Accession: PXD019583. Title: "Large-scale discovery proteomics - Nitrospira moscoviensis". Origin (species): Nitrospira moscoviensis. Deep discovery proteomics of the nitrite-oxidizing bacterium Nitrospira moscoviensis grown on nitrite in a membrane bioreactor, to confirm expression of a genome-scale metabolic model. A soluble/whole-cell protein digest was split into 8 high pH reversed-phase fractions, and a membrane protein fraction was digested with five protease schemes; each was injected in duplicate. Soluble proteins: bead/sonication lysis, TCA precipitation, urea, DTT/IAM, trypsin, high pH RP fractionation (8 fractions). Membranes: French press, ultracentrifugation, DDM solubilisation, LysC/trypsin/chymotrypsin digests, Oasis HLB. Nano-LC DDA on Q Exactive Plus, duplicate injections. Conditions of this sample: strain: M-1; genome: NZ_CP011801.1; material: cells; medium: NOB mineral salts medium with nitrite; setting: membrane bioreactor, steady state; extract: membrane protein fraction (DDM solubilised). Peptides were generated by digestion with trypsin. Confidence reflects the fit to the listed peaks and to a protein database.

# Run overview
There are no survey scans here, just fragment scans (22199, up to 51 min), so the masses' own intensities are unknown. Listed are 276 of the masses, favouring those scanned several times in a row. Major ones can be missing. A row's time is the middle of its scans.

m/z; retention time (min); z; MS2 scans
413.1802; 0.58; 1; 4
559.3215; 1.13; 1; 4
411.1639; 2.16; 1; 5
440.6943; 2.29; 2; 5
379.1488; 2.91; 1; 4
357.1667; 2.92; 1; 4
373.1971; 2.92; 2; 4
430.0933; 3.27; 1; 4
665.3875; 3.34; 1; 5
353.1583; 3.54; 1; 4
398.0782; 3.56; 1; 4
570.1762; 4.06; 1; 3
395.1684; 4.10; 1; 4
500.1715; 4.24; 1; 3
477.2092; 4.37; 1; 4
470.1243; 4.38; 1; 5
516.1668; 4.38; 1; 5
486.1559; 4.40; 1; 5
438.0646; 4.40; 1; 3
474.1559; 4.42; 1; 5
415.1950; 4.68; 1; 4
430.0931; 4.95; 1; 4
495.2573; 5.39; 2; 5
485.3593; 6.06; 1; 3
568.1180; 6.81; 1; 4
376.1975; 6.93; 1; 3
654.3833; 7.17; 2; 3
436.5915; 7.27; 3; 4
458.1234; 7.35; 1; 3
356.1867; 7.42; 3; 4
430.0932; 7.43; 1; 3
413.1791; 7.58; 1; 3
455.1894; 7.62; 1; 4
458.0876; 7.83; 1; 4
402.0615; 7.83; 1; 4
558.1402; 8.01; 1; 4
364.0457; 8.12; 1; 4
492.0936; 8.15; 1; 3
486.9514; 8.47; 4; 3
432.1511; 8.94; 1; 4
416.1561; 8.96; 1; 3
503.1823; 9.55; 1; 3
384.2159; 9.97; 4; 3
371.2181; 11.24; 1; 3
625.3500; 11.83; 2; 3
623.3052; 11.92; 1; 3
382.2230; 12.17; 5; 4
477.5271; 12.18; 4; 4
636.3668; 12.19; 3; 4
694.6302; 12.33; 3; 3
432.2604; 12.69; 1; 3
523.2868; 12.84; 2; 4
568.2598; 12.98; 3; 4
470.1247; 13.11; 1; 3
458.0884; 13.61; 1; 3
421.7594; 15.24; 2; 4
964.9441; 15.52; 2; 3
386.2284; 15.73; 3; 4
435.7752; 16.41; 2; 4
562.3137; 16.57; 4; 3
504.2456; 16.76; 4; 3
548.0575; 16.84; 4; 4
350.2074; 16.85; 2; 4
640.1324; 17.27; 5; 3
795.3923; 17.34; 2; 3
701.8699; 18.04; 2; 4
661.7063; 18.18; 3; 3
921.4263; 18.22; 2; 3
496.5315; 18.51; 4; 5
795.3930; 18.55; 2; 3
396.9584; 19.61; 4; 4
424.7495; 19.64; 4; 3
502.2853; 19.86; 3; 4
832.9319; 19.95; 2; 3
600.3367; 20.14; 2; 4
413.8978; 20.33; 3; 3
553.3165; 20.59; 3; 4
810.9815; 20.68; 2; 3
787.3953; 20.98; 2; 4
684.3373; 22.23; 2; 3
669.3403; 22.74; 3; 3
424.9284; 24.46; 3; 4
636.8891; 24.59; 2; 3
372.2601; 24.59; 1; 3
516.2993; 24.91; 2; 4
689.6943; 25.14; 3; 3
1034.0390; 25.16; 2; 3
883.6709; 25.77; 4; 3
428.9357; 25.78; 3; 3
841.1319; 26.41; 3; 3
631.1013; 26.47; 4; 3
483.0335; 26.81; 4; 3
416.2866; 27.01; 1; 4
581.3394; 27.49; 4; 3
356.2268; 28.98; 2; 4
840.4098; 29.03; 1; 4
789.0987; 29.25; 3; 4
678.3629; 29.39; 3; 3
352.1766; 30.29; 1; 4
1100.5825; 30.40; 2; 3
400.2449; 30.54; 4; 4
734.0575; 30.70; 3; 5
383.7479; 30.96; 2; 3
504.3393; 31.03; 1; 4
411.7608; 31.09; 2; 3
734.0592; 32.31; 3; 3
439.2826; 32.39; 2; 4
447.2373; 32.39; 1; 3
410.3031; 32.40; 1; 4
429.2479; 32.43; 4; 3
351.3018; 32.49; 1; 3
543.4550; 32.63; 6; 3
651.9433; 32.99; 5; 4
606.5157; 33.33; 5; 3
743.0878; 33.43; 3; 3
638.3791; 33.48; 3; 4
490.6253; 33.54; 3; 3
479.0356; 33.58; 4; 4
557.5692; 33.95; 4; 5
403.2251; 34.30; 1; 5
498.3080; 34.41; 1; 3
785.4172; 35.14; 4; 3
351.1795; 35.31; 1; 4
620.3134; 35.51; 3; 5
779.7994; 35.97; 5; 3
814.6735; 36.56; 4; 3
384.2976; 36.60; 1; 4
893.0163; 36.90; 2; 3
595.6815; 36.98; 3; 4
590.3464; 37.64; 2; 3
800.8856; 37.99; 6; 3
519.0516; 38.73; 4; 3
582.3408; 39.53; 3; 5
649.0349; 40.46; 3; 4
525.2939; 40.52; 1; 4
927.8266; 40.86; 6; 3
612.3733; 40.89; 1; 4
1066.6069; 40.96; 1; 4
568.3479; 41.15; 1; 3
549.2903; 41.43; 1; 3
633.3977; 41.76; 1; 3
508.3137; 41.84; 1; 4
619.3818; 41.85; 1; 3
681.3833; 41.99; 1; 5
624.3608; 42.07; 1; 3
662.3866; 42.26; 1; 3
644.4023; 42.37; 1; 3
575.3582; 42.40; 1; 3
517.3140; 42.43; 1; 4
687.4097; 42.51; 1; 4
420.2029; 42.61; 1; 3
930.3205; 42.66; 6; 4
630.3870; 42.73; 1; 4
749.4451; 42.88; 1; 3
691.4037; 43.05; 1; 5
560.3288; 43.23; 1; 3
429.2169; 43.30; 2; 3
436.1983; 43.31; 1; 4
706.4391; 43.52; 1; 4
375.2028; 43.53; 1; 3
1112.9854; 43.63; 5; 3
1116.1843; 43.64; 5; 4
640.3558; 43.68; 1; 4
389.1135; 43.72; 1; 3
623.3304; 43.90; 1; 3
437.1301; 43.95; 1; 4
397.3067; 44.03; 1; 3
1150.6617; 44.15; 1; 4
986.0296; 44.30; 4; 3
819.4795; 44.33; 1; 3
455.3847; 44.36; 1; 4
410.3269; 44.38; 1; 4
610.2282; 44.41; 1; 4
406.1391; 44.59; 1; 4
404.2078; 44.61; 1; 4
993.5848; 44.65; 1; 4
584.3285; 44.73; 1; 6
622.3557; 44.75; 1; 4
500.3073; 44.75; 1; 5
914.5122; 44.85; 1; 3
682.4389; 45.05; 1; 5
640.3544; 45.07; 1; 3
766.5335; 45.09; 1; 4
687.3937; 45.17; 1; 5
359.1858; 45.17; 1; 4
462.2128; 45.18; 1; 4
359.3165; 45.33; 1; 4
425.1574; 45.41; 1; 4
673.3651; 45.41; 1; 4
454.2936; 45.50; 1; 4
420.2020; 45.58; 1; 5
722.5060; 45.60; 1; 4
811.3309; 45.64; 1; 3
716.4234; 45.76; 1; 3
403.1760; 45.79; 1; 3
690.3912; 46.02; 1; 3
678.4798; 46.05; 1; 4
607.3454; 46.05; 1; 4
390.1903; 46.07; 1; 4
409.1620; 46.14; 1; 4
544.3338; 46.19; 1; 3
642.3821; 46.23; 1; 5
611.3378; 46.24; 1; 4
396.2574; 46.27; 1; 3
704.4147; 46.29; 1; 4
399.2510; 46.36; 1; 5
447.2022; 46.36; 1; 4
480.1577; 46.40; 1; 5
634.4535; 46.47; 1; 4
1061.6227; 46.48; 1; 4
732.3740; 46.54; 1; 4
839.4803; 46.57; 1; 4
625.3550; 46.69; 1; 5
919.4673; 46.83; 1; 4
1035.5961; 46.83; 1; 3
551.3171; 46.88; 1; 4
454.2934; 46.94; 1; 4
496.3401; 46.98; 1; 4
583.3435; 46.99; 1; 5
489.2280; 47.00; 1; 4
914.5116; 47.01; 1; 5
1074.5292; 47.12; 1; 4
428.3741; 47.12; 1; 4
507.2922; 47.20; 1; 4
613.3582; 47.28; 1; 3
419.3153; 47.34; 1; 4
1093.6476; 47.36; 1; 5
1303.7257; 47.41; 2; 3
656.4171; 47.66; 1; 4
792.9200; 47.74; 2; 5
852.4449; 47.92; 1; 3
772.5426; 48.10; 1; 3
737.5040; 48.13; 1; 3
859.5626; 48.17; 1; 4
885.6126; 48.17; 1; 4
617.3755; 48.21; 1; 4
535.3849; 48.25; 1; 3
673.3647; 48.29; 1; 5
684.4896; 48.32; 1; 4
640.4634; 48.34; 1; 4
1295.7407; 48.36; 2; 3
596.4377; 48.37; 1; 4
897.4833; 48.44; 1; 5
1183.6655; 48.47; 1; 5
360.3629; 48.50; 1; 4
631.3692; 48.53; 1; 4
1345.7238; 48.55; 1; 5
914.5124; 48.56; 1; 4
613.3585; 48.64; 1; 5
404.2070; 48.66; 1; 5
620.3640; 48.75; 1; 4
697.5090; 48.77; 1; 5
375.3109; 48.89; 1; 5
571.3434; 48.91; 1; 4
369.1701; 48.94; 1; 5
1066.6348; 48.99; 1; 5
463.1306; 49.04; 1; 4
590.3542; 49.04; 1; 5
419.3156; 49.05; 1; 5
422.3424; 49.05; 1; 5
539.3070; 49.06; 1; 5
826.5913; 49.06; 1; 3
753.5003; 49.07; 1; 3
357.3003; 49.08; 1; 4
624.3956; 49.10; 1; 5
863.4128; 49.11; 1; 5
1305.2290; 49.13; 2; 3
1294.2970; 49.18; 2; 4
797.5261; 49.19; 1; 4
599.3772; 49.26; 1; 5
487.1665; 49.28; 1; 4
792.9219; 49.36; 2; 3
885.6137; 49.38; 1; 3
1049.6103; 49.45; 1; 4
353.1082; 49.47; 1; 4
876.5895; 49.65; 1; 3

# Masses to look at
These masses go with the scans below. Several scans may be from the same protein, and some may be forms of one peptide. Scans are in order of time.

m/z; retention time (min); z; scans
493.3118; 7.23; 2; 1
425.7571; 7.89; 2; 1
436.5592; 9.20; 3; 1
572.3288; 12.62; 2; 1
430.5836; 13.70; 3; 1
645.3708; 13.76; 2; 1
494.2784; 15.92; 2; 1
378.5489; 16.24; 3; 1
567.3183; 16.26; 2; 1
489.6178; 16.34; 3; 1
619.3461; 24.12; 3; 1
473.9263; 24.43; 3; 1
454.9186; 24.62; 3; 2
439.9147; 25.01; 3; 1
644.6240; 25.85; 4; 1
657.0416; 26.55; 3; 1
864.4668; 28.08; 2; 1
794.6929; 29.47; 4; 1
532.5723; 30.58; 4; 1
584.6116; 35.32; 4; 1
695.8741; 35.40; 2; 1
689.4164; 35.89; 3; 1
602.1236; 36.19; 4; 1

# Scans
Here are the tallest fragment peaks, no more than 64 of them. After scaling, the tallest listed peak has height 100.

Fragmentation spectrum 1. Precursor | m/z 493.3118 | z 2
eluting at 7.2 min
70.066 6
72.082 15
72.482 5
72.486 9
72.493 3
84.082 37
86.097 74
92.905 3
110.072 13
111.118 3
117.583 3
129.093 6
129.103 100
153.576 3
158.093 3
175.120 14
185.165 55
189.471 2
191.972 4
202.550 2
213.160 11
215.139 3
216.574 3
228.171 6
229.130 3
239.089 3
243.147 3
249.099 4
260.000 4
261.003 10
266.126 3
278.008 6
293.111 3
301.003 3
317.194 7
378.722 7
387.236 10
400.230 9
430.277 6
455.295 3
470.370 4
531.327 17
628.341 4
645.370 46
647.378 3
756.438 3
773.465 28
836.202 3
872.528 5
Fragment ions:
y1 +R	175.120
y3 +AA	317.194
y4 +L	430.277
y5 +T	531.327
y6 +N	645.370
y7 +K	773.465
y7++	387.236
y8 +V	872.528
b2 +IV	213.160
b4 +KN	455.295
y1-NH3	158.093
y2-NH3	229.130
y6-NH3	628.341
y7-NH3	756.438
y7-NH3++	378.722
a2	185.165
internal TL	215.139
internal VK	228.171
internal KN	243.147
Imm-V	72.082
Imm-K-NH3	84.082
Imm-L/I	86.097
Peptide: IVKNTLAAR (prob. 99%)
From: Multifunctional fusion protein (rplJL, A0A0K2G9H7)

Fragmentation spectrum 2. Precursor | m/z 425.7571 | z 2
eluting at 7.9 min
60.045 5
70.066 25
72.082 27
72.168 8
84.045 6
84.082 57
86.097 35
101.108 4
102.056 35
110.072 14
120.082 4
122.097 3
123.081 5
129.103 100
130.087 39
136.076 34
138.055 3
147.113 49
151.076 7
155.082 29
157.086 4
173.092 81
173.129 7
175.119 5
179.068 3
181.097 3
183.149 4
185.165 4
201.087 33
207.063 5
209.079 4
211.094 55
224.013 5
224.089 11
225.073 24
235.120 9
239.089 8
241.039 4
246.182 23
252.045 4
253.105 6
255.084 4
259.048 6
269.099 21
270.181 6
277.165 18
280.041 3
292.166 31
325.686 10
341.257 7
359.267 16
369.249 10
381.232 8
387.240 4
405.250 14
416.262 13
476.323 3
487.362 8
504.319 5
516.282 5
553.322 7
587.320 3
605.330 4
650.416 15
Fragment ions:
y1 +K	147.113
y2 +V	246.182
y3 +I	359.267
y4 +K	487.362
b2 +AE	201.087
b5 +YKI	605.330
y1-H2O	129.103
y1-NH3	130.087
y3-H2O	341.257
y6-H2O++	381.232
b5-H2O	587.320
a2	173.092
internal YKI	405.250
internal YKIV	504.319
Imm-V	72.082
Imm-E-H2O	84.045
Imm-K-NH3	84.082
Imm-L/I	86.097
Imm-K	101.108
Imm-E	102.056
Imm-Y	136.076
Peptide: AEYKIVK (prob. 99%)
From: Multifunctional fusion protein (rplJL, A0A0K2G9H7)

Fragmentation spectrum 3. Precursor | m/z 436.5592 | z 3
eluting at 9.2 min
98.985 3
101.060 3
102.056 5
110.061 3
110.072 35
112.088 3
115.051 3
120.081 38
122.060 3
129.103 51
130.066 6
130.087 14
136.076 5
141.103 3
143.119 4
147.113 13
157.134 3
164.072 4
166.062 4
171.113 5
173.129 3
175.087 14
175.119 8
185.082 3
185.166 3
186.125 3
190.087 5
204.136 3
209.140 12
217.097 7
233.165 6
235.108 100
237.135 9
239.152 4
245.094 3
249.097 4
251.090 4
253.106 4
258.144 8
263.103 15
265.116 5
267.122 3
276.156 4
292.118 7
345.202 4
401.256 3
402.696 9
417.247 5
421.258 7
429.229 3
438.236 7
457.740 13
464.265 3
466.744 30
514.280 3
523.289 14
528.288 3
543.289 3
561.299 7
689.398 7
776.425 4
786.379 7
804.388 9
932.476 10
Fragment ions:
y1 +K	147.113
y2 +E	276.156
y4 +RE	561.299
y5 +K	689.398
y5++	345.202
y7++ +GE	438.236
y8 +G	932.476
y8++	466.744
y9++ +I	523.289
b2 +DF	263.103
y1-H2O	129.103
y1-NH3	130.087
y2-H2O	258.144
y2-NH3++	130.066
y4-H2O	543.289
y7-H2O++	429.229
y8-H2O++	457.740
y9-H2O++	514.280
b2-H2O	245.094
a2	235.108
internal GG	115.051
internal IG-CO	143.119
internal IG	171.113
Imm-E	102.056
Imm-R-NH3	112.088
Imm-F	120.081
Peptide: DFIGGEKREEK (prob. 99%)
From: Multifunctional fusion protein (rplJL, A0A0K2G9H7)

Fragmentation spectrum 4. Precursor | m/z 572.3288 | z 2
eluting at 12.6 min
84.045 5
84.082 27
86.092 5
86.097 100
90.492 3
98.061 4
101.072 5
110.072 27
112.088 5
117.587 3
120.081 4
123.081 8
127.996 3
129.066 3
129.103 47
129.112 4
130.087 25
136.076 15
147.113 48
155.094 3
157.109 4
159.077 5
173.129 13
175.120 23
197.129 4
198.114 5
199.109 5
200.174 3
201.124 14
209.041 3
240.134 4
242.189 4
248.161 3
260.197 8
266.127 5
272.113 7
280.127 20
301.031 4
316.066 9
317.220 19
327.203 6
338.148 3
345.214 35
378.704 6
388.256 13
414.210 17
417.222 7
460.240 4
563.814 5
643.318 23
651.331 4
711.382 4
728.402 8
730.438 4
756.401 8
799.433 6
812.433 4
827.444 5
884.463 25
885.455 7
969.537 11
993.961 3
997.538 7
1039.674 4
Fragment ions:
y1 +K	147.113
y2 +L	260.197
y3 +G	317.220
y4 +A	388.256
b4	414.210
b7 +GTA	643.318
b8 +L	756.401
b8++	378.704
b9 +A	827.444
b10 +G	884.463
b11 +L	997.538
y1-H2O	129.103
y1-NH3	130.087
y2-H2O	242.189
y11-H2O	969.537
a1	129.112
a8	728.402
p-NH3++	563.814
internal AG-CO	101.072
internal AG	129.066
internal GT	159.077
Imm-K-NH3	84.082
Imm-L/I	86.097
Imm-R-NH3	112.088
Peptide: RAADGTALAGLK (prob. 99%)
From: Multifunctional fusion protein (rplJL, A0A0K2G9H7)

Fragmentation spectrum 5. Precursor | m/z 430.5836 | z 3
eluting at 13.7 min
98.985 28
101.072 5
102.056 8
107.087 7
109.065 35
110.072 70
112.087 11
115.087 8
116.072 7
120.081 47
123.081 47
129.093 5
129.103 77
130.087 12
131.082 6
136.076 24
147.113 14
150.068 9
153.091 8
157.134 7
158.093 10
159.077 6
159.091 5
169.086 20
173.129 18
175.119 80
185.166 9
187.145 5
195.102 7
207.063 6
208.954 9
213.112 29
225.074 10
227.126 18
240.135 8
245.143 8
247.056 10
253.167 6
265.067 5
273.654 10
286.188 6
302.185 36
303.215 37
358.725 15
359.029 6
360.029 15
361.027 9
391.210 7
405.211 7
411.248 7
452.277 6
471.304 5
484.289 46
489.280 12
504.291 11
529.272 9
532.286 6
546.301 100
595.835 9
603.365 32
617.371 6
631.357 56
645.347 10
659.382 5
Fragment ions:
y1 +R	175.119
y2 +K	303.215
y4 +GE	489.280
y4++	245.143
y5 +G	546.301
y5++	273.654
y6 +I	659.382
y10++	595.835
b4	484.289
b5 +F	631.357
y1-NH3	158.093
y2-NH3	286.188
y5-NH3	529.272
a2	185.166
a5	603.365
internal LRDF	532.286
Imm-E	102.056
Imm-R-NH3	112.087
Imm-F	120.081
Peptide: VLRDFIGGEKR (prob. 99%)
From: Multifunctional fusion protein (rplJL, A0A0K2G9H7)

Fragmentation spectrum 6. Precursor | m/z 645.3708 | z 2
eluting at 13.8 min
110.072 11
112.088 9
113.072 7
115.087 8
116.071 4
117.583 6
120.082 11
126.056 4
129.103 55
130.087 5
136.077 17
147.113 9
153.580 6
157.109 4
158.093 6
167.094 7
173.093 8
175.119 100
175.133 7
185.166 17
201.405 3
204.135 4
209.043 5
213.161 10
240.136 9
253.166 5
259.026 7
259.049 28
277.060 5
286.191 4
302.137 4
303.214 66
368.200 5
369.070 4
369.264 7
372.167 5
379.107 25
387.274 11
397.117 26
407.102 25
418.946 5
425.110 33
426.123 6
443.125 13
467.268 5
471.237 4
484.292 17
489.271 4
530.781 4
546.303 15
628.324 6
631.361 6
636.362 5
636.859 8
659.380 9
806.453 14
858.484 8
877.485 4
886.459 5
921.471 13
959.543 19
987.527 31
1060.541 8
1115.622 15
Same neutral mass as scan 5, at another charge and at about the same time. Recurring here: scan 5's b4, b5, y1, y2, y4, y5 and y6.
Fragment ions:
y1 +R	175.119
y2 +K	303.214
y4 +GE	489.271
y5 +G	546.303
y6 +I	659.380
y7 +F	806.453
y8 +D	921.471
b2 +VL	213.161
b3 +R	369.264
b4 +D	484.292
b5 +F	631.361
b8 +IGG	858.484
b9 +E	987.527
b10 +K	1115.622
y1-H2O	157.109
y1-NH3	158.093
y2-NH3	286.191
y9-NH3	1060.541
y9-NH3++	530.781
b4-NH3	467.268
a2	185.166
p-H2O++	636.362
p-NH3++	636.859
Imm-R-NH3	112.088
Imm-F	120.082
Peptide: VLRDFIGGEKR (prob. 99%)
From: Multifunctional fusion protein (rplJL, A0A0K2G9H7)

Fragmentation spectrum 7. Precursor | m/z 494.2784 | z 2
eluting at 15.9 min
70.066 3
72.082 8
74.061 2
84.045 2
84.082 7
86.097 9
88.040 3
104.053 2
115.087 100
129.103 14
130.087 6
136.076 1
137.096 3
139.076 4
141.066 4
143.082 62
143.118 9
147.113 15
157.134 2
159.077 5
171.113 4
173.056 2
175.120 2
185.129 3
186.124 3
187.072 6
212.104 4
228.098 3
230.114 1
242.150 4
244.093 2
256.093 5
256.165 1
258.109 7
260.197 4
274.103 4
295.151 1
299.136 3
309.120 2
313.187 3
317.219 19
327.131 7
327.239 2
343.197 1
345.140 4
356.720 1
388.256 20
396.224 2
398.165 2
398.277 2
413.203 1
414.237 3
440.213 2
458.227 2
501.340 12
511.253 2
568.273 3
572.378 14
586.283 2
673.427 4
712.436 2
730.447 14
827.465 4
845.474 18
Compared with scan 4, the neutral mass is about 156.10 Da lighter. Recurring here: scan 4's y1, y2, y3 and y4. Shifted by that mass: scan 4's b4 to 258.109 (b3 here).
Fragment ions:
y1 +K	147.113
y2 +L	260.197
y3 +G	317.219
y4 +A	388.256
y5 +L	501.340
y6 +A	572.378
y7 +T	673.427
y8 +G	730.447
y9 +D	845.474
b2 +AA	143.082
b3 +D	258.109
y1-H2O	129.103
y1-NH3	130.087
y8-H2O	712.436
y8-H2O++	356.720
y9-H2O	827.465
y9-H2O++	414.237
b5-H2O	398.165
a2	115.087
a3	230.114
internal GT-H2O	141.066
internal GL-CO	143.118
internal AL-CO	157.134
internal GT	159.077
internal GL	171.113
internal DG	173.056
internal AL	185.129
internal AD	187.072
internal LAG	242.150
internal ADG	244.093
internal DGT-H2O	256.093
internal ALA	256.165
internal DGT	274.103
internal ALAG	313.187
internal GTAL	343.197
internal ADGT	345.140
Imm-T	74.061
Imm-K-NH3	84.082
Imm-L/I	86.097
Imm-D	88.040
Peptide: AADGTALAGLK (prob. 99%)
From: Multifunctional fusion protein (rplJL, A0A0K2G9H7)

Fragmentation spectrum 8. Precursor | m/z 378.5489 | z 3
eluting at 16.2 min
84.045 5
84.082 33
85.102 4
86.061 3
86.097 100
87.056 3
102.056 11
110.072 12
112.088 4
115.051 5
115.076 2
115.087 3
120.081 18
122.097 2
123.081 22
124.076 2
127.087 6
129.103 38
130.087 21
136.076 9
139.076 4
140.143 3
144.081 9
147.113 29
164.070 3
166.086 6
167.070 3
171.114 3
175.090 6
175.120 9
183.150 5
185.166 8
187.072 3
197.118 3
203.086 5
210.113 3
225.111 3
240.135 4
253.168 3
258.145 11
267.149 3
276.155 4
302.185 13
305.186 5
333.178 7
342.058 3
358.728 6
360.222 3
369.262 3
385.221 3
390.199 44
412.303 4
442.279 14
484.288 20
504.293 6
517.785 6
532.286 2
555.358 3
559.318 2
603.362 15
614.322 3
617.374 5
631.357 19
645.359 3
Against scan 6, the neutral mass is about 156.10 Da lighter. Recurring here: scan 6's b3, b4 and b5. Moved by the same mass: that scan's y2 to 147.113 (y1 here), y5 to 390.199 (y4 here).
Fragment ions:
y1 +K	147.113
y2 +E	276.155
y3 +G	333.178
y4 +G	390.199
y9++	517.785
b3 +VLR	369.262
b4 +D	484.288
b5 +F	631.357
y1-H2O	129.103
y1-NH3	130.087
y2-H2O	258.145
a2	185.166
a5	603.362
internal GG-CO	87.056
internal GG	115.051
internal IG	171.114
internal GE	187.072
internal LRD	385.221
internal LRDF	532.286
Imm-E-H2O	84.045
Imm-K-NH3	84.082
Imm-L/I	86.097
Imm-E	102.056
Imm-R-NH3	112.088
Imm-F	120.081
Peptide: VLRDFIGGEK (prob. 99%)
From: Multifunctional fusion protein (rplJL, A0A0K2G9H7)

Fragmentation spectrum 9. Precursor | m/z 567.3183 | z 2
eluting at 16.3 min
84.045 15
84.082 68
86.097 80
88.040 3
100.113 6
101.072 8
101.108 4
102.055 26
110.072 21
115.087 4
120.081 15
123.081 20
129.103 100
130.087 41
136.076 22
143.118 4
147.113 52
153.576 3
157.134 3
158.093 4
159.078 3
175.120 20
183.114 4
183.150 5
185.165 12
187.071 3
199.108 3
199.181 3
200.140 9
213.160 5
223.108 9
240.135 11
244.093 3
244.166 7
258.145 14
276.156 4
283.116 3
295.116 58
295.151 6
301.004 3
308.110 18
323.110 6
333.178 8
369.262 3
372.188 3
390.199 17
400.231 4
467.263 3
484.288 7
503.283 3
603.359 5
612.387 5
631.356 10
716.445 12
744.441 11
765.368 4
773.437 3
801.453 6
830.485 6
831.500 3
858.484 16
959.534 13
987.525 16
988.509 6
Same neutral mass as scan 8, in a different charge state and at about the same time. Shared peaks include that scan's b3, b4, b5, y1, y2, y3 and y4.
Fragment ions:
y1 +K	147.113
y2 +E	276.156
y3 +G	333.178
y4 +G	390.199
y5 +I	503.283
b2 +VL	213.160
b3 +R	369.262
b4 +D	484.288
b5 +F	631.356
b6 +I	744.441
b8 +GG	858.484
b9 +E	987.525
y1-H2O	129.103
y1-NH3	130.087
y2-H2O	258.145
y4-H2O	372.188
b4-NH3	467.263
a2	185.165
a5	603.359
a6	716.445
a8	830.485
a9	959.534
internal GGE	244.093
Imm-E-H2O	84.045
Imm-K-NH3	84.082
Imm-L/I	86.097
Imm-D	88.040
Imm-K	101.108
Imm-E	102.055
Imm-F	120.081
Peptide: VLRDFIGGEK (prob. 99%)
From: Multifunctional fusion protein (rplJL, A0A0K2G9H7)

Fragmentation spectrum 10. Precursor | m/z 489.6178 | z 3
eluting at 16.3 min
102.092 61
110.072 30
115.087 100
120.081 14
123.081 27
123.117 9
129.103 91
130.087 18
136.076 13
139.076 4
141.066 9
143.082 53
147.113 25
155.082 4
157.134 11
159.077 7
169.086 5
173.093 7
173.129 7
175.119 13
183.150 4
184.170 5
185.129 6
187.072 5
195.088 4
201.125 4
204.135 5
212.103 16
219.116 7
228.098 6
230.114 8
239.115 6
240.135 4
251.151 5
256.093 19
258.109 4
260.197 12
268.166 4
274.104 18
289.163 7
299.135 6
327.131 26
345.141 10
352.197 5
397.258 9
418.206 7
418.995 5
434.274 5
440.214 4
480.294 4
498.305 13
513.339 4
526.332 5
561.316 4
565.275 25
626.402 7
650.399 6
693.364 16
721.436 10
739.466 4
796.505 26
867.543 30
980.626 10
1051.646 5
Compared with scan 7, this peptide measures about 479.29 Da heavier. The peaks in common include that scan's b2, b3, y1 and y2. Moved by the same mass: scan 7's y3 to 796.505 (y7 here), y4 to 867.543 (y8 here), y5 to 980.626 (y9 here).
Fragment ions:
y1 +K	147.113
y2 +L	260.197
y3 +H	397.258
y4 +T	498.305
y5 +K	626.402
y7 +GL	796.505
y8 +A	867.543
y8++	434.274
y9 +L	980.626
y10++ +A	526.332
b2 +AA	143.082
b3 +D	258.109
y1-H2O	129.103
y1-NH3	130.087
y4-H2O	480.294
a2	115.087
a3	230.114
internal GT-H2O	141.066
internal TA-H2O	155.082
internal AL-CO	157.134
internal GT	159.077
internal TA	173.093
internal AL	185.129
internal AD	187.072
internal TH	239.115
internal HL	251.151
internal DGT-H2O	256.093
internal DGT	274.104
internal ADGT	345.141
internal THL	352.197
Imm-H	110.072
Peptide: AADGTALAGLKTHLK (prob. 99%)
From: Multifunctional fusion protein (rplJL, A0A0K2G9H7)

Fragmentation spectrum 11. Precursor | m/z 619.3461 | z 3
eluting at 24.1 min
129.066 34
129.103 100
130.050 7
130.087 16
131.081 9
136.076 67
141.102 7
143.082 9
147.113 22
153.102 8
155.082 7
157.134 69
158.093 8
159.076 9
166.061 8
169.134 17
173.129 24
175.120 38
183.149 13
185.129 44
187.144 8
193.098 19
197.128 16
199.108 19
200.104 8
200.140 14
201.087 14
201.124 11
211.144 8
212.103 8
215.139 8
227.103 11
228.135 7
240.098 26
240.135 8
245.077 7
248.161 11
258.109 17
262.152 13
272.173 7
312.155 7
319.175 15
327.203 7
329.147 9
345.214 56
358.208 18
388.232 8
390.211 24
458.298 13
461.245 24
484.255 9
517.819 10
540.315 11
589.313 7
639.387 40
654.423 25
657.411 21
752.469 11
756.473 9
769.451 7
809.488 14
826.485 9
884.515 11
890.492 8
Fragment ions:
y1 +K	147.113
y2 +T	248.161
y3 +P	345.214
y4 +L	458.298
y6 +PV	654.423
y7 +D	769.451
b6	540.315
b7 +V	639.387
b8 +I	752.469
b9 +G	809.488
y1-H2O	129.103
y1-NH3	130.087
y3-H2O	327.203
b6-NH3++	262.152
internal DPV	312.155
Imm-Y	136.076
Peptide: KGPTGVVIGYDDPVLPTK (prob. 99%)
From: Multifunctional fusion protein (rplJL, A0A0K2G9H7)

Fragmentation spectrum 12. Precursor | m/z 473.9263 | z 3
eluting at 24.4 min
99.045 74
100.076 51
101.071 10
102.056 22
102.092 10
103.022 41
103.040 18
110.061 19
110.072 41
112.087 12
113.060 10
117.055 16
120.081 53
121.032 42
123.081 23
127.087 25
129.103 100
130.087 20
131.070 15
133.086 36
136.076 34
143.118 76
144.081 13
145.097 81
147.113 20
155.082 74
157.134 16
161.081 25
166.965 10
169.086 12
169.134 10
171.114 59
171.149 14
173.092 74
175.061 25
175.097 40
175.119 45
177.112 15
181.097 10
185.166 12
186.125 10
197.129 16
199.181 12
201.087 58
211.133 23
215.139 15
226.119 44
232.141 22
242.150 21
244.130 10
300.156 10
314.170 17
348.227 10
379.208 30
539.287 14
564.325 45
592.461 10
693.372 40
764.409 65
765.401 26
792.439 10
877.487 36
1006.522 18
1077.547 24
Fragment ions:
y1 +R	175.119
y2 +G	232.141
y3 +F	379.208
y4 +K[Carbamidomethyl]	564.325
y5 +E	693.372
y6 +A	764.409
y7 +L	877.487
y8 +E	1006.522
y9++ +A	539.287
b2 +AT	173.092
b3 +A	244.130
b2-H2O	155.082
b3-H2O	226.119
a2	145.097
internal AVA	242.150
internal VAE	300.156
internal AEL	314.170
Imm-E	102.056
Imm-R-NH3	112.087
Imm-F	120.081
Peptide: ATAVAELAEK[Carbamidomethyl]FGR (prob. 75%); or something unlisted (prob. 25%)
From: Multifunctional fusion protein (rplJL, A0A0K2G9H7), if the peptide is right

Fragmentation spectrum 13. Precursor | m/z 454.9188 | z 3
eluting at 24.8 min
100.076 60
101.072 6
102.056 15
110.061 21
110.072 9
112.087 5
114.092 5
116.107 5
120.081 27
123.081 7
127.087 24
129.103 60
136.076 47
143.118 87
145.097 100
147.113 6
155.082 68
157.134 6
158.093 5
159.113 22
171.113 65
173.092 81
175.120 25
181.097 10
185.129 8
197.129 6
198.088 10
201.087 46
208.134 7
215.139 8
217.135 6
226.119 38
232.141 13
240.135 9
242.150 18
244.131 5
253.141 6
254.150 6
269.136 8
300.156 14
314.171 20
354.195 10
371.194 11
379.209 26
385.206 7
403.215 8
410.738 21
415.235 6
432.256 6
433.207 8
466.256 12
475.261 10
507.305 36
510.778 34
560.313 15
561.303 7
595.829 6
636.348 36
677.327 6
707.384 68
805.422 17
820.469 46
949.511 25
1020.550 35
Fragment ions:
y1 +R	175.120
y2 +G	232.141
y3 +F	379.209
y4 +K	507.305
y5 +E	636.348
y6 +A	707.384
y6++	354.195
y7 +L	820.469
y7++	410.738
y8 +E	949.511
y8++	475.261
y9 +A	1020.550
y9++	510.778
y10++ +V	560.313
y11++ +A	595.829
b2 +AT	173.092
b3 +A	244.131
y1-NH3	158.093
y8-H2O++	466.256
b2-H2O	155.082
b3-H2O	226.119
a2	145.097
internal AV-CO	143.118
internal LA-CO	157.134
internal AV	171.113
internal LA	185.129
internal AE	201.087
internal AVA	242.150
internal VAE	300.156
internal AEL	314.171
internal AVAE	371.194
Imm-E	102.056
Imm-R-NH3	112.087
Imm-F	120.081
Peptide: ATAVAELAEKFGR (prob. 99%)
From: Multifunctional fusion protein (rplJL, A0A0K2G9H7)

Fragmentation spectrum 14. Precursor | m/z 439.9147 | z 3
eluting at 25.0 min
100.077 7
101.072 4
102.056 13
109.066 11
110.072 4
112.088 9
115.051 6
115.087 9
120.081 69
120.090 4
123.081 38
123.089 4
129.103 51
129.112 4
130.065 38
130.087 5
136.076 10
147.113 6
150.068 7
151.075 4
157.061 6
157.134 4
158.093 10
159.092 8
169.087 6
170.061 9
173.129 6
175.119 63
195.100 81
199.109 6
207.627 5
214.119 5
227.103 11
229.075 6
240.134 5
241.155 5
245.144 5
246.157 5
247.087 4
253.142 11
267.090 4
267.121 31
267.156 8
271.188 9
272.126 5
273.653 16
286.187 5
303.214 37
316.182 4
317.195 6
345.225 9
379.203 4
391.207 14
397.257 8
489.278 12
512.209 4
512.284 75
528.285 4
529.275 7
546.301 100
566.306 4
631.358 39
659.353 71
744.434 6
Against scan 5, this peptide measures about 27.99 Da heavier. Shared peaks include scan 5's y1, y2, y4, y4++, y5 and y5++. Shifted by that mass: scan 5's b4 to 512.284, b5 to 659.353.
Fragment ions:
y1 +R	175.119
y2 +K	303.214
y4 +GE	489.278
y4++	245.144
y5 +G	546.301
y5++	273.653
b2 +[Formyl]-VL	241.155
b3 +R	397.257
b4 +D	512.284
b5 +F	659.353
y1-NH3	158.093
y2-NH3	286.187
y3-H2O++	207.627
y5-H2O	528.285
y5-NH3	529.275
a1	100.077
a5	631.358
internal GG	115.051
Imm-E	102.056
Imm-R-NH3	112.088
Imm-F	120.081
Imm-R	129.112
Peptide: [Formyl]-VLRDFIGGEKR (prob. 85%); or something unlisted (prob. 15%)
From: Multifunctional fusion protein (rplJL, A0A0K2G9H7)

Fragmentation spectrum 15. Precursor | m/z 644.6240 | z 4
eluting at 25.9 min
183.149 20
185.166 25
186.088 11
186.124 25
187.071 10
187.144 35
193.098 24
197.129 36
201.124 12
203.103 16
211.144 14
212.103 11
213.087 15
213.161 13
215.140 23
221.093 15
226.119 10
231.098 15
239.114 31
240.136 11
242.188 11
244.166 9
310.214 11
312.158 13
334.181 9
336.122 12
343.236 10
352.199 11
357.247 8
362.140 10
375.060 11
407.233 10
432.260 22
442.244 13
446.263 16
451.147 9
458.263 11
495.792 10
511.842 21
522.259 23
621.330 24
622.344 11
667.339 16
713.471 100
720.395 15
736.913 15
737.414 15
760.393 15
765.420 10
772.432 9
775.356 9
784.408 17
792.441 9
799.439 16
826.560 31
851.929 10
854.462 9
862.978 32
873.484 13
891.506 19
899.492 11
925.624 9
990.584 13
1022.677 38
Fragment ions:
y6	713.471
y7 +L	826.560
y8 +V	925.624
y9 +P	1022.677
y9++	511.842
y13++	736.913
b2 +TH	239.114
b3 +L	352.199
b8	792.441
b9 +V	891.506
b9++	446.263
b10 +V	990.584
b10++	495.792
internal PVL	310.214
internal DPV	312.158
internal IGY	334.181
internal GYD	336.122
internal GYDD	451.147
y13++ 13C	737.414
Peptide: THLKGPTGVVIGYDDPVLPTKVLR (prob. 90%)
From: Multifunctional fusion protein (rplJL, A0A0K2G9H7)
Probably co-isolated: VRADKNVNAGFNAATEEYVDM[Oxidation]IK, charge 4, m/z 643.57; its peaks: y3 407.233, b4 442.244, y4 522.259, y5 621.330

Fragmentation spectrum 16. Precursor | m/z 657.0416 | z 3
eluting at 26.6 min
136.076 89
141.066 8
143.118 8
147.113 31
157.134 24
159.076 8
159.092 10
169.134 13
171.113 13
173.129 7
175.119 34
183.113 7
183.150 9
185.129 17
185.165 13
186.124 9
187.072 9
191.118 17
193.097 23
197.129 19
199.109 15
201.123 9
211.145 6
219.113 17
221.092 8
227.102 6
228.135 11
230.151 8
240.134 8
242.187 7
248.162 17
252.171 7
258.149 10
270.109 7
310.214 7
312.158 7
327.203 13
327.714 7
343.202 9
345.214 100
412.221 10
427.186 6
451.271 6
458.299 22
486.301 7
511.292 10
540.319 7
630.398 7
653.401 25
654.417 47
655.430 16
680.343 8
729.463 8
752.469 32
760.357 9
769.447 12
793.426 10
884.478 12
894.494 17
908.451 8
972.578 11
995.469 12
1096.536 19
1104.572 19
Compared with scan 11, the neutral mass is about 113.09 Da heavier. The peaks in common include scan 11's y1, y2, y3, y4, y6 and y7. Shifted by that mass: that scan's b6 to 653.401 (b7 here), b7 to 752.469 (b8 here).
Fragment ions:
y1 +K	147.113
y2 +T	248.162
y3 +P	345.214
y4 +L	458.299
y6 +PV	654.417
y6++	327.714
y7 +D	769.447
y8 +D	884.478
b2 +LK	242.187
b7	653.401
b7++	327.203
b8 +V	752.469
y2-H2O	230.151
internal TG-H2O	141.066
internal IG-CO	143.118
internal TG	159.076
internal PV-CO	169.134
internal IG	171.113
internal LP-CO	183.150
internal KG	186.124
internal GY-CO	193.097
internal PV	197.129
internal PT	199.109
internal LP	211.145
internal GY	221.092
internal PVL	310.214
internal DPV	312.158
internal DDPV	427.186
Imm-Y	136.076
Peptide: LKGPTGVVIGYDDPVLPTK (prob. 99%)
From: Multifunctional fusion protein (rplJL, A0A0K2G9H7)

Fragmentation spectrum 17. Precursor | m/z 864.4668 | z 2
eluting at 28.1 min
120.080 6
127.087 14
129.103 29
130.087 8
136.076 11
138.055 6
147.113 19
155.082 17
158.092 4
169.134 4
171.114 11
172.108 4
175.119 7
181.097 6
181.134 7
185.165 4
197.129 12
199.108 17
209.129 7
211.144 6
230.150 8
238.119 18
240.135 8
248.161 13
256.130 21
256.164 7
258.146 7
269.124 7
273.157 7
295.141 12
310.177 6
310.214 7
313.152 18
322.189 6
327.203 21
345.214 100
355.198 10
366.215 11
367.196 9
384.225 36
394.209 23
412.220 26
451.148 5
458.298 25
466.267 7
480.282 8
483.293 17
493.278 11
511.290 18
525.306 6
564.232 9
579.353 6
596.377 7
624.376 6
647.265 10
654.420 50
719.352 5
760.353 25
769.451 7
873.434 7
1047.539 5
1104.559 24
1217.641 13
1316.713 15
Compared with scan 11, the neutral mass is about 128.10 Da lighter. The peaks in common include that scan's y1, y2, y3, y4, y6 and y7. Shifted by that mass: scan 11's b6 to 412.220 (b5 here), b7 to 511.290 (b6 here), b8 to 624.376 (b7 here).
Fragment ions:
y1 +K	147.113
y2 +T	248.161
y3 +P	345.214
y4 +L	458.298
y6 +PV	654.420
y7 +D	769.451
y9 +YD	1047.539
y10 +G	1104.559
y11 +I	1217.641
y12 +V	1316.713
b2 +GP	155.082
b3 +T	256.130
b4 +G	313.152
b5 +V	412.220
b6 +V	511.290
b7 +I	624.376
y1-H2O	129.103
y1-NH3	130.087
y2-H2O	230.150
y3-H2O	327.203
b3-H2O	238.119
b4-H2O	295.141
b5-H2O	394.209
b6-H2O	493.278
a2	127.087
a5	384.225
a6	483.293
a7	596.377
internal PV-CO	169.134
internal IG	171.114
internal PT-H2O	181.097
internal PV	197.129
internal PT	199.108
internal LP	211.144
internal TGV-H2O	240.135
internal GVV	256.164
internal TGV	258.146
internal PVL	310.214
internal PTGV	355.198
internal GYDD	451.148
Imm-Y	136.076
Peptide: GPTGVVIGYDDPVLPTK (prob. 99%)
From: Multifunctional fusion protein (rplJL, A0A0K2G9H7)

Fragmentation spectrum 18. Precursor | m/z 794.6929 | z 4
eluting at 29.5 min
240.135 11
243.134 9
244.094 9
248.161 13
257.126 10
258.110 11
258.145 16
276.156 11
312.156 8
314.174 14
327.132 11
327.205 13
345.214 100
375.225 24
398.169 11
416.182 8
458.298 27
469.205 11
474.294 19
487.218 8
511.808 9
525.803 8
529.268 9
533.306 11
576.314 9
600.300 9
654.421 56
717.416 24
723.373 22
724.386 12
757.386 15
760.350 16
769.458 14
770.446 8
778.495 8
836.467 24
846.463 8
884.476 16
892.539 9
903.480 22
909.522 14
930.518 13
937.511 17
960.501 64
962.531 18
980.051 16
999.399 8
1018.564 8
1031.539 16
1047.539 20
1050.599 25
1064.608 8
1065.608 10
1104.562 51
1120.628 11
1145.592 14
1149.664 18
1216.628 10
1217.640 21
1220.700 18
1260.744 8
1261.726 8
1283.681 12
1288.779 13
Compared with scan 16, this peptide measures about 1206.64 Da heavier. The peaks in common include that scan's y2, y3, y4, y6 and y8. Shifted by that mass, divided by the ion's charge: scan 16's b7++ to 930.518 (b20++ here).
Fragment ions:
y2 +TK	248.161
y3 +P	345.214
y4 +L	458.298
y6 +PV	654.421
y8 +DD	884.476
y9 +Y	1047.539
y10 +G	1104.562
y11 +I	1217.640
b3 +AAD	258.110
b5 +GT	416.182
b6 +A	487.218
b7 +L	600.300
b20++	930.518
b21++ +V	980.051
y3-H2O	327.205
b5-H2O	398.169
b6-H2O	469.205
internal TGV-H2O	240.135
internal ADG	244.094
internal TGV	258.145
internal DPV	312.156
Peptide: AADGTALAGLKTHLKGPTGVVIGYDDPVLPTK (prob. 90%)
From: Multifunctional fusion protein (rplJL, A0A0K2G9H7)
Probably co-isolated: AHSQGM[Oxidation]NEQVYGNLLFNLSSR, charge 3, m/z 794.38; its peaks: y5 576.314, y7 836.467, b9 999.399, y11 1283.681

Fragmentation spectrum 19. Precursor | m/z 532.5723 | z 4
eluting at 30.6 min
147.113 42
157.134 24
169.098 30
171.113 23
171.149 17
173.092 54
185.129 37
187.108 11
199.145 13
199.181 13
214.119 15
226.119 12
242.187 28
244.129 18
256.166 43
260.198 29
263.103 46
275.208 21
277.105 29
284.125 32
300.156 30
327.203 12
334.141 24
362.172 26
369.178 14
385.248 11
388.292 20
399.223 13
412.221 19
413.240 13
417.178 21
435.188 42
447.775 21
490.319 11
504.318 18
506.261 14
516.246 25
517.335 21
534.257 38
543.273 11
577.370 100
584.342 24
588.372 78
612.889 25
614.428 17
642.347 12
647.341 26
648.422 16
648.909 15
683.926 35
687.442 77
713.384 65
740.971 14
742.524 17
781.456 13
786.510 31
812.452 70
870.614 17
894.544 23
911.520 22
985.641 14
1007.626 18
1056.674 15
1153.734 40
Fragment ions:
y1 +K	147.113
y2 +I	260.198
y5 +IQI	614.428
y6 +K	742.524
y7 +K	870.614
y8 +D	985.641
y9 +A	1056.674
y10 +P	1153.734
y10++	577.370
y10+++	385.248
y11++ +A	612.889
y13++ +AA	683.926
b2 +TA	173.092
b4 +FD	435.188
b5 +V	534.257
b6 +I	647.341
y2-H2O	242.187
b4-H2O	417.178
b5-H2O	516.246
a5	506.261
internal AAA	214.119
internal LAA	256.166
internal PAD	284.125
internal LAAA	327.203
internal AFD	334.141
internal FDV	362.172
internal PADK	412.221
Peptide: TAFDVILAAAPADKKIQIIK via the M+1 peak (prob. 99%)
From: Multifunctional fusion protein (rplJL, A0A0K2G9H7)

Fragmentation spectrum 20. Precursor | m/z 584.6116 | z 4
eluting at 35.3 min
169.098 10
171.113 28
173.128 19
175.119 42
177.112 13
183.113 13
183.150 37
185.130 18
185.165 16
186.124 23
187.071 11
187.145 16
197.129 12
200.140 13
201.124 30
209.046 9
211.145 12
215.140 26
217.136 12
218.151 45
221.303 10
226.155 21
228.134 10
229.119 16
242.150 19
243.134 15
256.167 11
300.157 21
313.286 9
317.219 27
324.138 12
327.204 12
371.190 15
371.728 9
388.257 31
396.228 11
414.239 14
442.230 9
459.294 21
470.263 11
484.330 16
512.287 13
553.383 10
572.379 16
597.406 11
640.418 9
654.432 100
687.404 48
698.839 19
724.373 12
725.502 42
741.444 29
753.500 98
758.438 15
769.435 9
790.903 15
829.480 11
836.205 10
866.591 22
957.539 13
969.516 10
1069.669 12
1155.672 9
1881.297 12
Fragment ions:
y2 +AK	218.151
y3 +V	317.219
y4 +A	388.257
y5 +A	459.294
y6 +L	572.379
y7 +D	687.404
y8 +A	758.438
y9 +A	829.480
y10 +Q	957.539
y12 +VV	1155.672
y22+++	741.444
b4	484.330
b5 +I	597.406
b6 +G	654.432
b7 +V	753.500
b8 +L	866.591
b12++	640.418
y2-H2O	200.140
y2-NH3	201.124
y10-H2O++	470.263
a7	725.502
internal IG	171.113
internal LA	185.130
internal GK	186.124
internal EG	187.071
internal IT-CO	187.145
internal IT-H2O	197.129
internal IT	215.140
internal VQ	228.134
internal DL	229.119
internal AAV	242.150
internal LE	243.134
internal LAA	256.167
internal LEG	300.157
internal VVQ	327.204
Peptide: IRITIGVLEGKVVQAADLAAVAK (prob. 99%)
From: Multifunctional fusion protein (rplJL, A0A0K2G9H7)

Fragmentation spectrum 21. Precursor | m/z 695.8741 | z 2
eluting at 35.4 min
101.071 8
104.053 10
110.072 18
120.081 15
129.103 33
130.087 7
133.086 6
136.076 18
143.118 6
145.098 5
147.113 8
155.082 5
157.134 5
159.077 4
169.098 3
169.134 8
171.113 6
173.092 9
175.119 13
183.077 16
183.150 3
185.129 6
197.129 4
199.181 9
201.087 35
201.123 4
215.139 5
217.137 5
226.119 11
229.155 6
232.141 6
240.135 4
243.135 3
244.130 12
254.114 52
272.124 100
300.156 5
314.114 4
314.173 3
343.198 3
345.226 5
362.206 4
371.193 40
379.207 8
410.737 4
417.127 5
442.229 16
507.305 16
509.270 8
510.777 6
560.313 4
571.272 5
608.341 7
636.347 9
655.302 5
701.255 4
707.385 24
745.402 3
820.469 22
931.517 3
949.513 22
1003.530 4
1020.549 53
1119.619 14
Against scan 13, this peptide measures about 28.00 Da heavier. Shared peaks include that scan's y5, y6, y7, y7++, y8, y9, y9++ and y10++. Shifted by that mass: scan 13's b2 to 201.087, b3 to 272.124.
Fragment ions:
y1 +R	175.119
y2 +G	232.141
y3 +F	379.207
y4 +K	507.305
y5 +E	636.347
y6 +A	707.385
y7 +L	820.469
y7++	410.737
y8 +E	949.513
y9 +A	1020.549
y9++	510.777
y10 +V	1119.619
y10++	560.313
b2 +[Formyl]-AT	201.087
b3 +A	272.124
b4 +V	371.193
b5 +A	442.229
b6 +E	571.272
y9-NH3	1003.530
b2-H2O	183.077
b3-H2O	254.114
a2	173.092
a3	244.130
a4	343.198
internal AV-CO	143.118
internal LA-CO	157.134
internal AV	171.113
internal LA	185.129
internal EL-CO	215.139
internal EL	243.135
internal VAE	300.156
internal AEL	314.173
Imm-F	120.081
Peptide: [Formyl]-ATAVAELAEKFGR (prob. 90%)
From: Multifunctional fusion protein (rplJL, A0A0K2G9H7)

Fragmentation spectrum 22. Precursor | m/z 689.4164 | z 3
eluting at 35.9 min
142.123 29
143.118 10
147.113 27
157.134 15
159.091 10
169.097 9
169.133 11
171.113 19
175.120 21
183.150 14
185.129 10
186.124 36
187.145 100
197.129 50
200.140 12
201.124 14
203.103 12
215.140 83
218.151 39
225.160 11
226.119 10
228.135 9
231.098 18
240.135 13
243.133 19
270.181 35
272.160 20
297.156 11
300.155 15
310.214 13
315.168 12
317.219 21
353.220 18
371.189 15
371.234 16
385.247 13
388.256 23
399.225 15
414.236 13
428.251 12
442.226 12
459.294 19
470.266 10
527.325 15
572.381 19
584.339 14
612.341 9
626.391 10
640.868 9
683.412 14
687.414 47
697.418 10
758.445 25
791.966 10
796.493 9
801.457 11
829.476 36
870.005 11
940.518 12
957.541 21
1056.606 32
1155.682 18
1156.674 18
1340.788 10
Relative to scan 20, the neutral mass is about 269.19 Da lighter. The peaks in common include that scan's y4, y5, y6, y7, y8, y9, y10 and y12. Shifted by that mass: that scan's b4 to 215.140 (b2 here), b6 to 385.247 (b4 here).
Fragment ions:
y1 +K	147.113
y2 +A	218.151
y3 +V	317.219
y4 +A	388.256
y5 +A	459.294
y6 +L	572.381
y7 +D	687.414
y8 +A	758.445
y9 +A	829.476
y10 +Q	957.541
y11 +V	1056.606
y12 +V	1155.682
y14 +GK	1340.788
y16++ +LE	791.966
y18++ +GV	870.005
b2 +IT	215.140
b4 +IG	385.247
y2-H2O	200.140
y2-NH3	201.124
y4-NH3	371.234
y10-NH3	940.518
y10-H2O++	470.266
b2-H2O	197.129
b3-H2O	310.214
a2	187.145
p-H2O+++	683.412
internal IG-CO	143.118
internal LA-CO	157.134
internal IG	171.113
internal LA	185.129
internal GK	186.124
internal VQ	228.135
internal LE	243.133
internal IGV	270.181
internal TIG	272.160
internal EGK-H2O	297.156
internal LEG	300.155
internal EGK	315.168
internal GVLE	399.225
internal EGKV	414.236
internal LEGK	428.251
Peptide: ITIGVLEGKVVQAADLAAVAK (prob. 99%)
From: Multifunctional fusion protein (rplJL, A0A0K2G9H7)

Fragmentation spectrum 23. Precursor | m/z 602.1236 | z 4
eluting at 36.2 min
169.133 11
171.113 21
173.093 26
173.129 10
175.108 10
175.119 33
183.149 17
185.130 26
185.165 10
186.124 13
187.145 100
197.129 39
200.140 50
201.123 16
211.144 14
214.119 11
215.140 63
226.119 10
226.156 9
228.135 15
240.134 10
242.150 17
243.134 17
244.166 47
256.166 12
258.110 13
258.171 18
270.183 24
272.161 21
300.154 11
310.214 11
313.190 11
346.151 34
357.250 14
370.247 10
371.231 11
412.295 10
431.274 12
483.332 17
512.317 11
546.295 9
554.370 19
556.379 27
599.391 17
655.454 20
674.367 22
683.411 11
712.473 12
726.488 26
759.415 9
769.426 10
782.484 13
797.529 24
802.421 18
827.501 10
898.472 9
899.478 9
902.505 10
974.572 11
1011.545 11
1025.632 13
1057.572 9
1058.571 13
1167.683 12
Fragment ions:
y2 +PK	244.166
y3 +L	357.250
y5 +AK	556.379
y6 +V	655.454
y7 +A	726.488
y8 +A	797.529
y10 +DL	1025.632
b2 +IT	215.140
b21+++	683.411
y2-H2O	226.156
y5-NH3++	270.183
b2-H2O	197.129
b3-H2O	310.214
a2	187.145
internal AAV	242.150
internal LAA	256.166
internal AAD	258.110
internal TIG	272.161
internal LEG	300.154
internal AAVA	313.190
internal AVAK	370.247
internal TIGV	371.231
internal VAKL	412.295
Peptide: ITIGVLEGKVVQAADLAAVAKLPK via the M+1 peak (prob. 90%)
From: Multifunctional fusion protein (rplJL, A0A0K2G9H7)

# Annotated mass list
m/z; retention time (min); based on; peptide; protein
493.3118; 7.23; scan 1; IVKNTLAAR; rplJL
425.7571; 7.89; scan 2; AEYKIVK; rplJL
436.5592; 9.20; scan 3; DFIGGEKREEK; rplJL
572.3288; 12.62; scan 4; RAADGTALAGLK; rplJL
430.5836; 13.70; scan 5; VLRDFIGGEKR; rplJL
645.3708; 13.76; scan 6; VLRDFIGGEKR; rplJL
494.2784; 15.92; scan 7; AADGTALAGLK; rplJL
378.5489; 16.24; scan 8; VLRDFIGGEK; rplJL
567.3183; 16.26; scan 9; VLRDFIGGEK; rplJL
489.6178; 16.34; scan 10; AADGTALAGLKTHLK; rplJL
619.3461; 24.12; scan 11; KGPTGVVIGYDDPVLPTK; rplJL
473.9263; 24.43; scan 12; ATAVAELAEK[Carbamidomethyl]FGR (uncertain); rplJL, if the peptide is right
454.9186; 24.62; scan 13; ATAVAELAEKFGR; rplJL
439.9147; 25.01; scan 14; [Formyl]-VLRDFIGGEKR; rplJL
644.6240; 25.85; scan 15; THLKGPTGVVIGYDDPVLPTKVLR; rplJL
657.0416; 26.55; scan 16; LKGPTGVVIGYDDPVLPTK; rplJL
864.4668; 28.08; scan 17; GPTGVVIGYDDPVLPTK; rplJL
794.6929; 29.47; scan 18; AADGTALAGLKTHLKGPTGVVIGYDDPVLPTK; rplJL
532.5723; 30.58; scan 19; TAFDVILAAAPADKKIQIIK via the M+1 peak; rplJL
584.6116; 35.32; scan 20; IRITIGVLEGKVVQAADLAAVAK; rplJL
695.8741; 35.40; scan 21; [Formyl]-ATAVAELAEKFGR; rplJL
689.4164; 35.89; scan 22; ITIGVLEGKVVQAADLAAVAK; rplJL
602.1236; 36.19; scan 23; ITIGVLEGKVVQAADLAAVAKLPK via the M+1 peak; rplJL

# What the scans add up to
- Scans 1, 2, 3, 4, 5, 6, 7, 8, 9, 10, 11, 13, 14, 15, 16, 17, 18, 19, 20, 21, 22 and 23: 18 peptides of Multifunctional fusion protein (rplJL, A0A0K2G9H7). These scans cover residues 7-19, 48-132 and 243-262 of its 312 residues. Scan 12 may belong here too.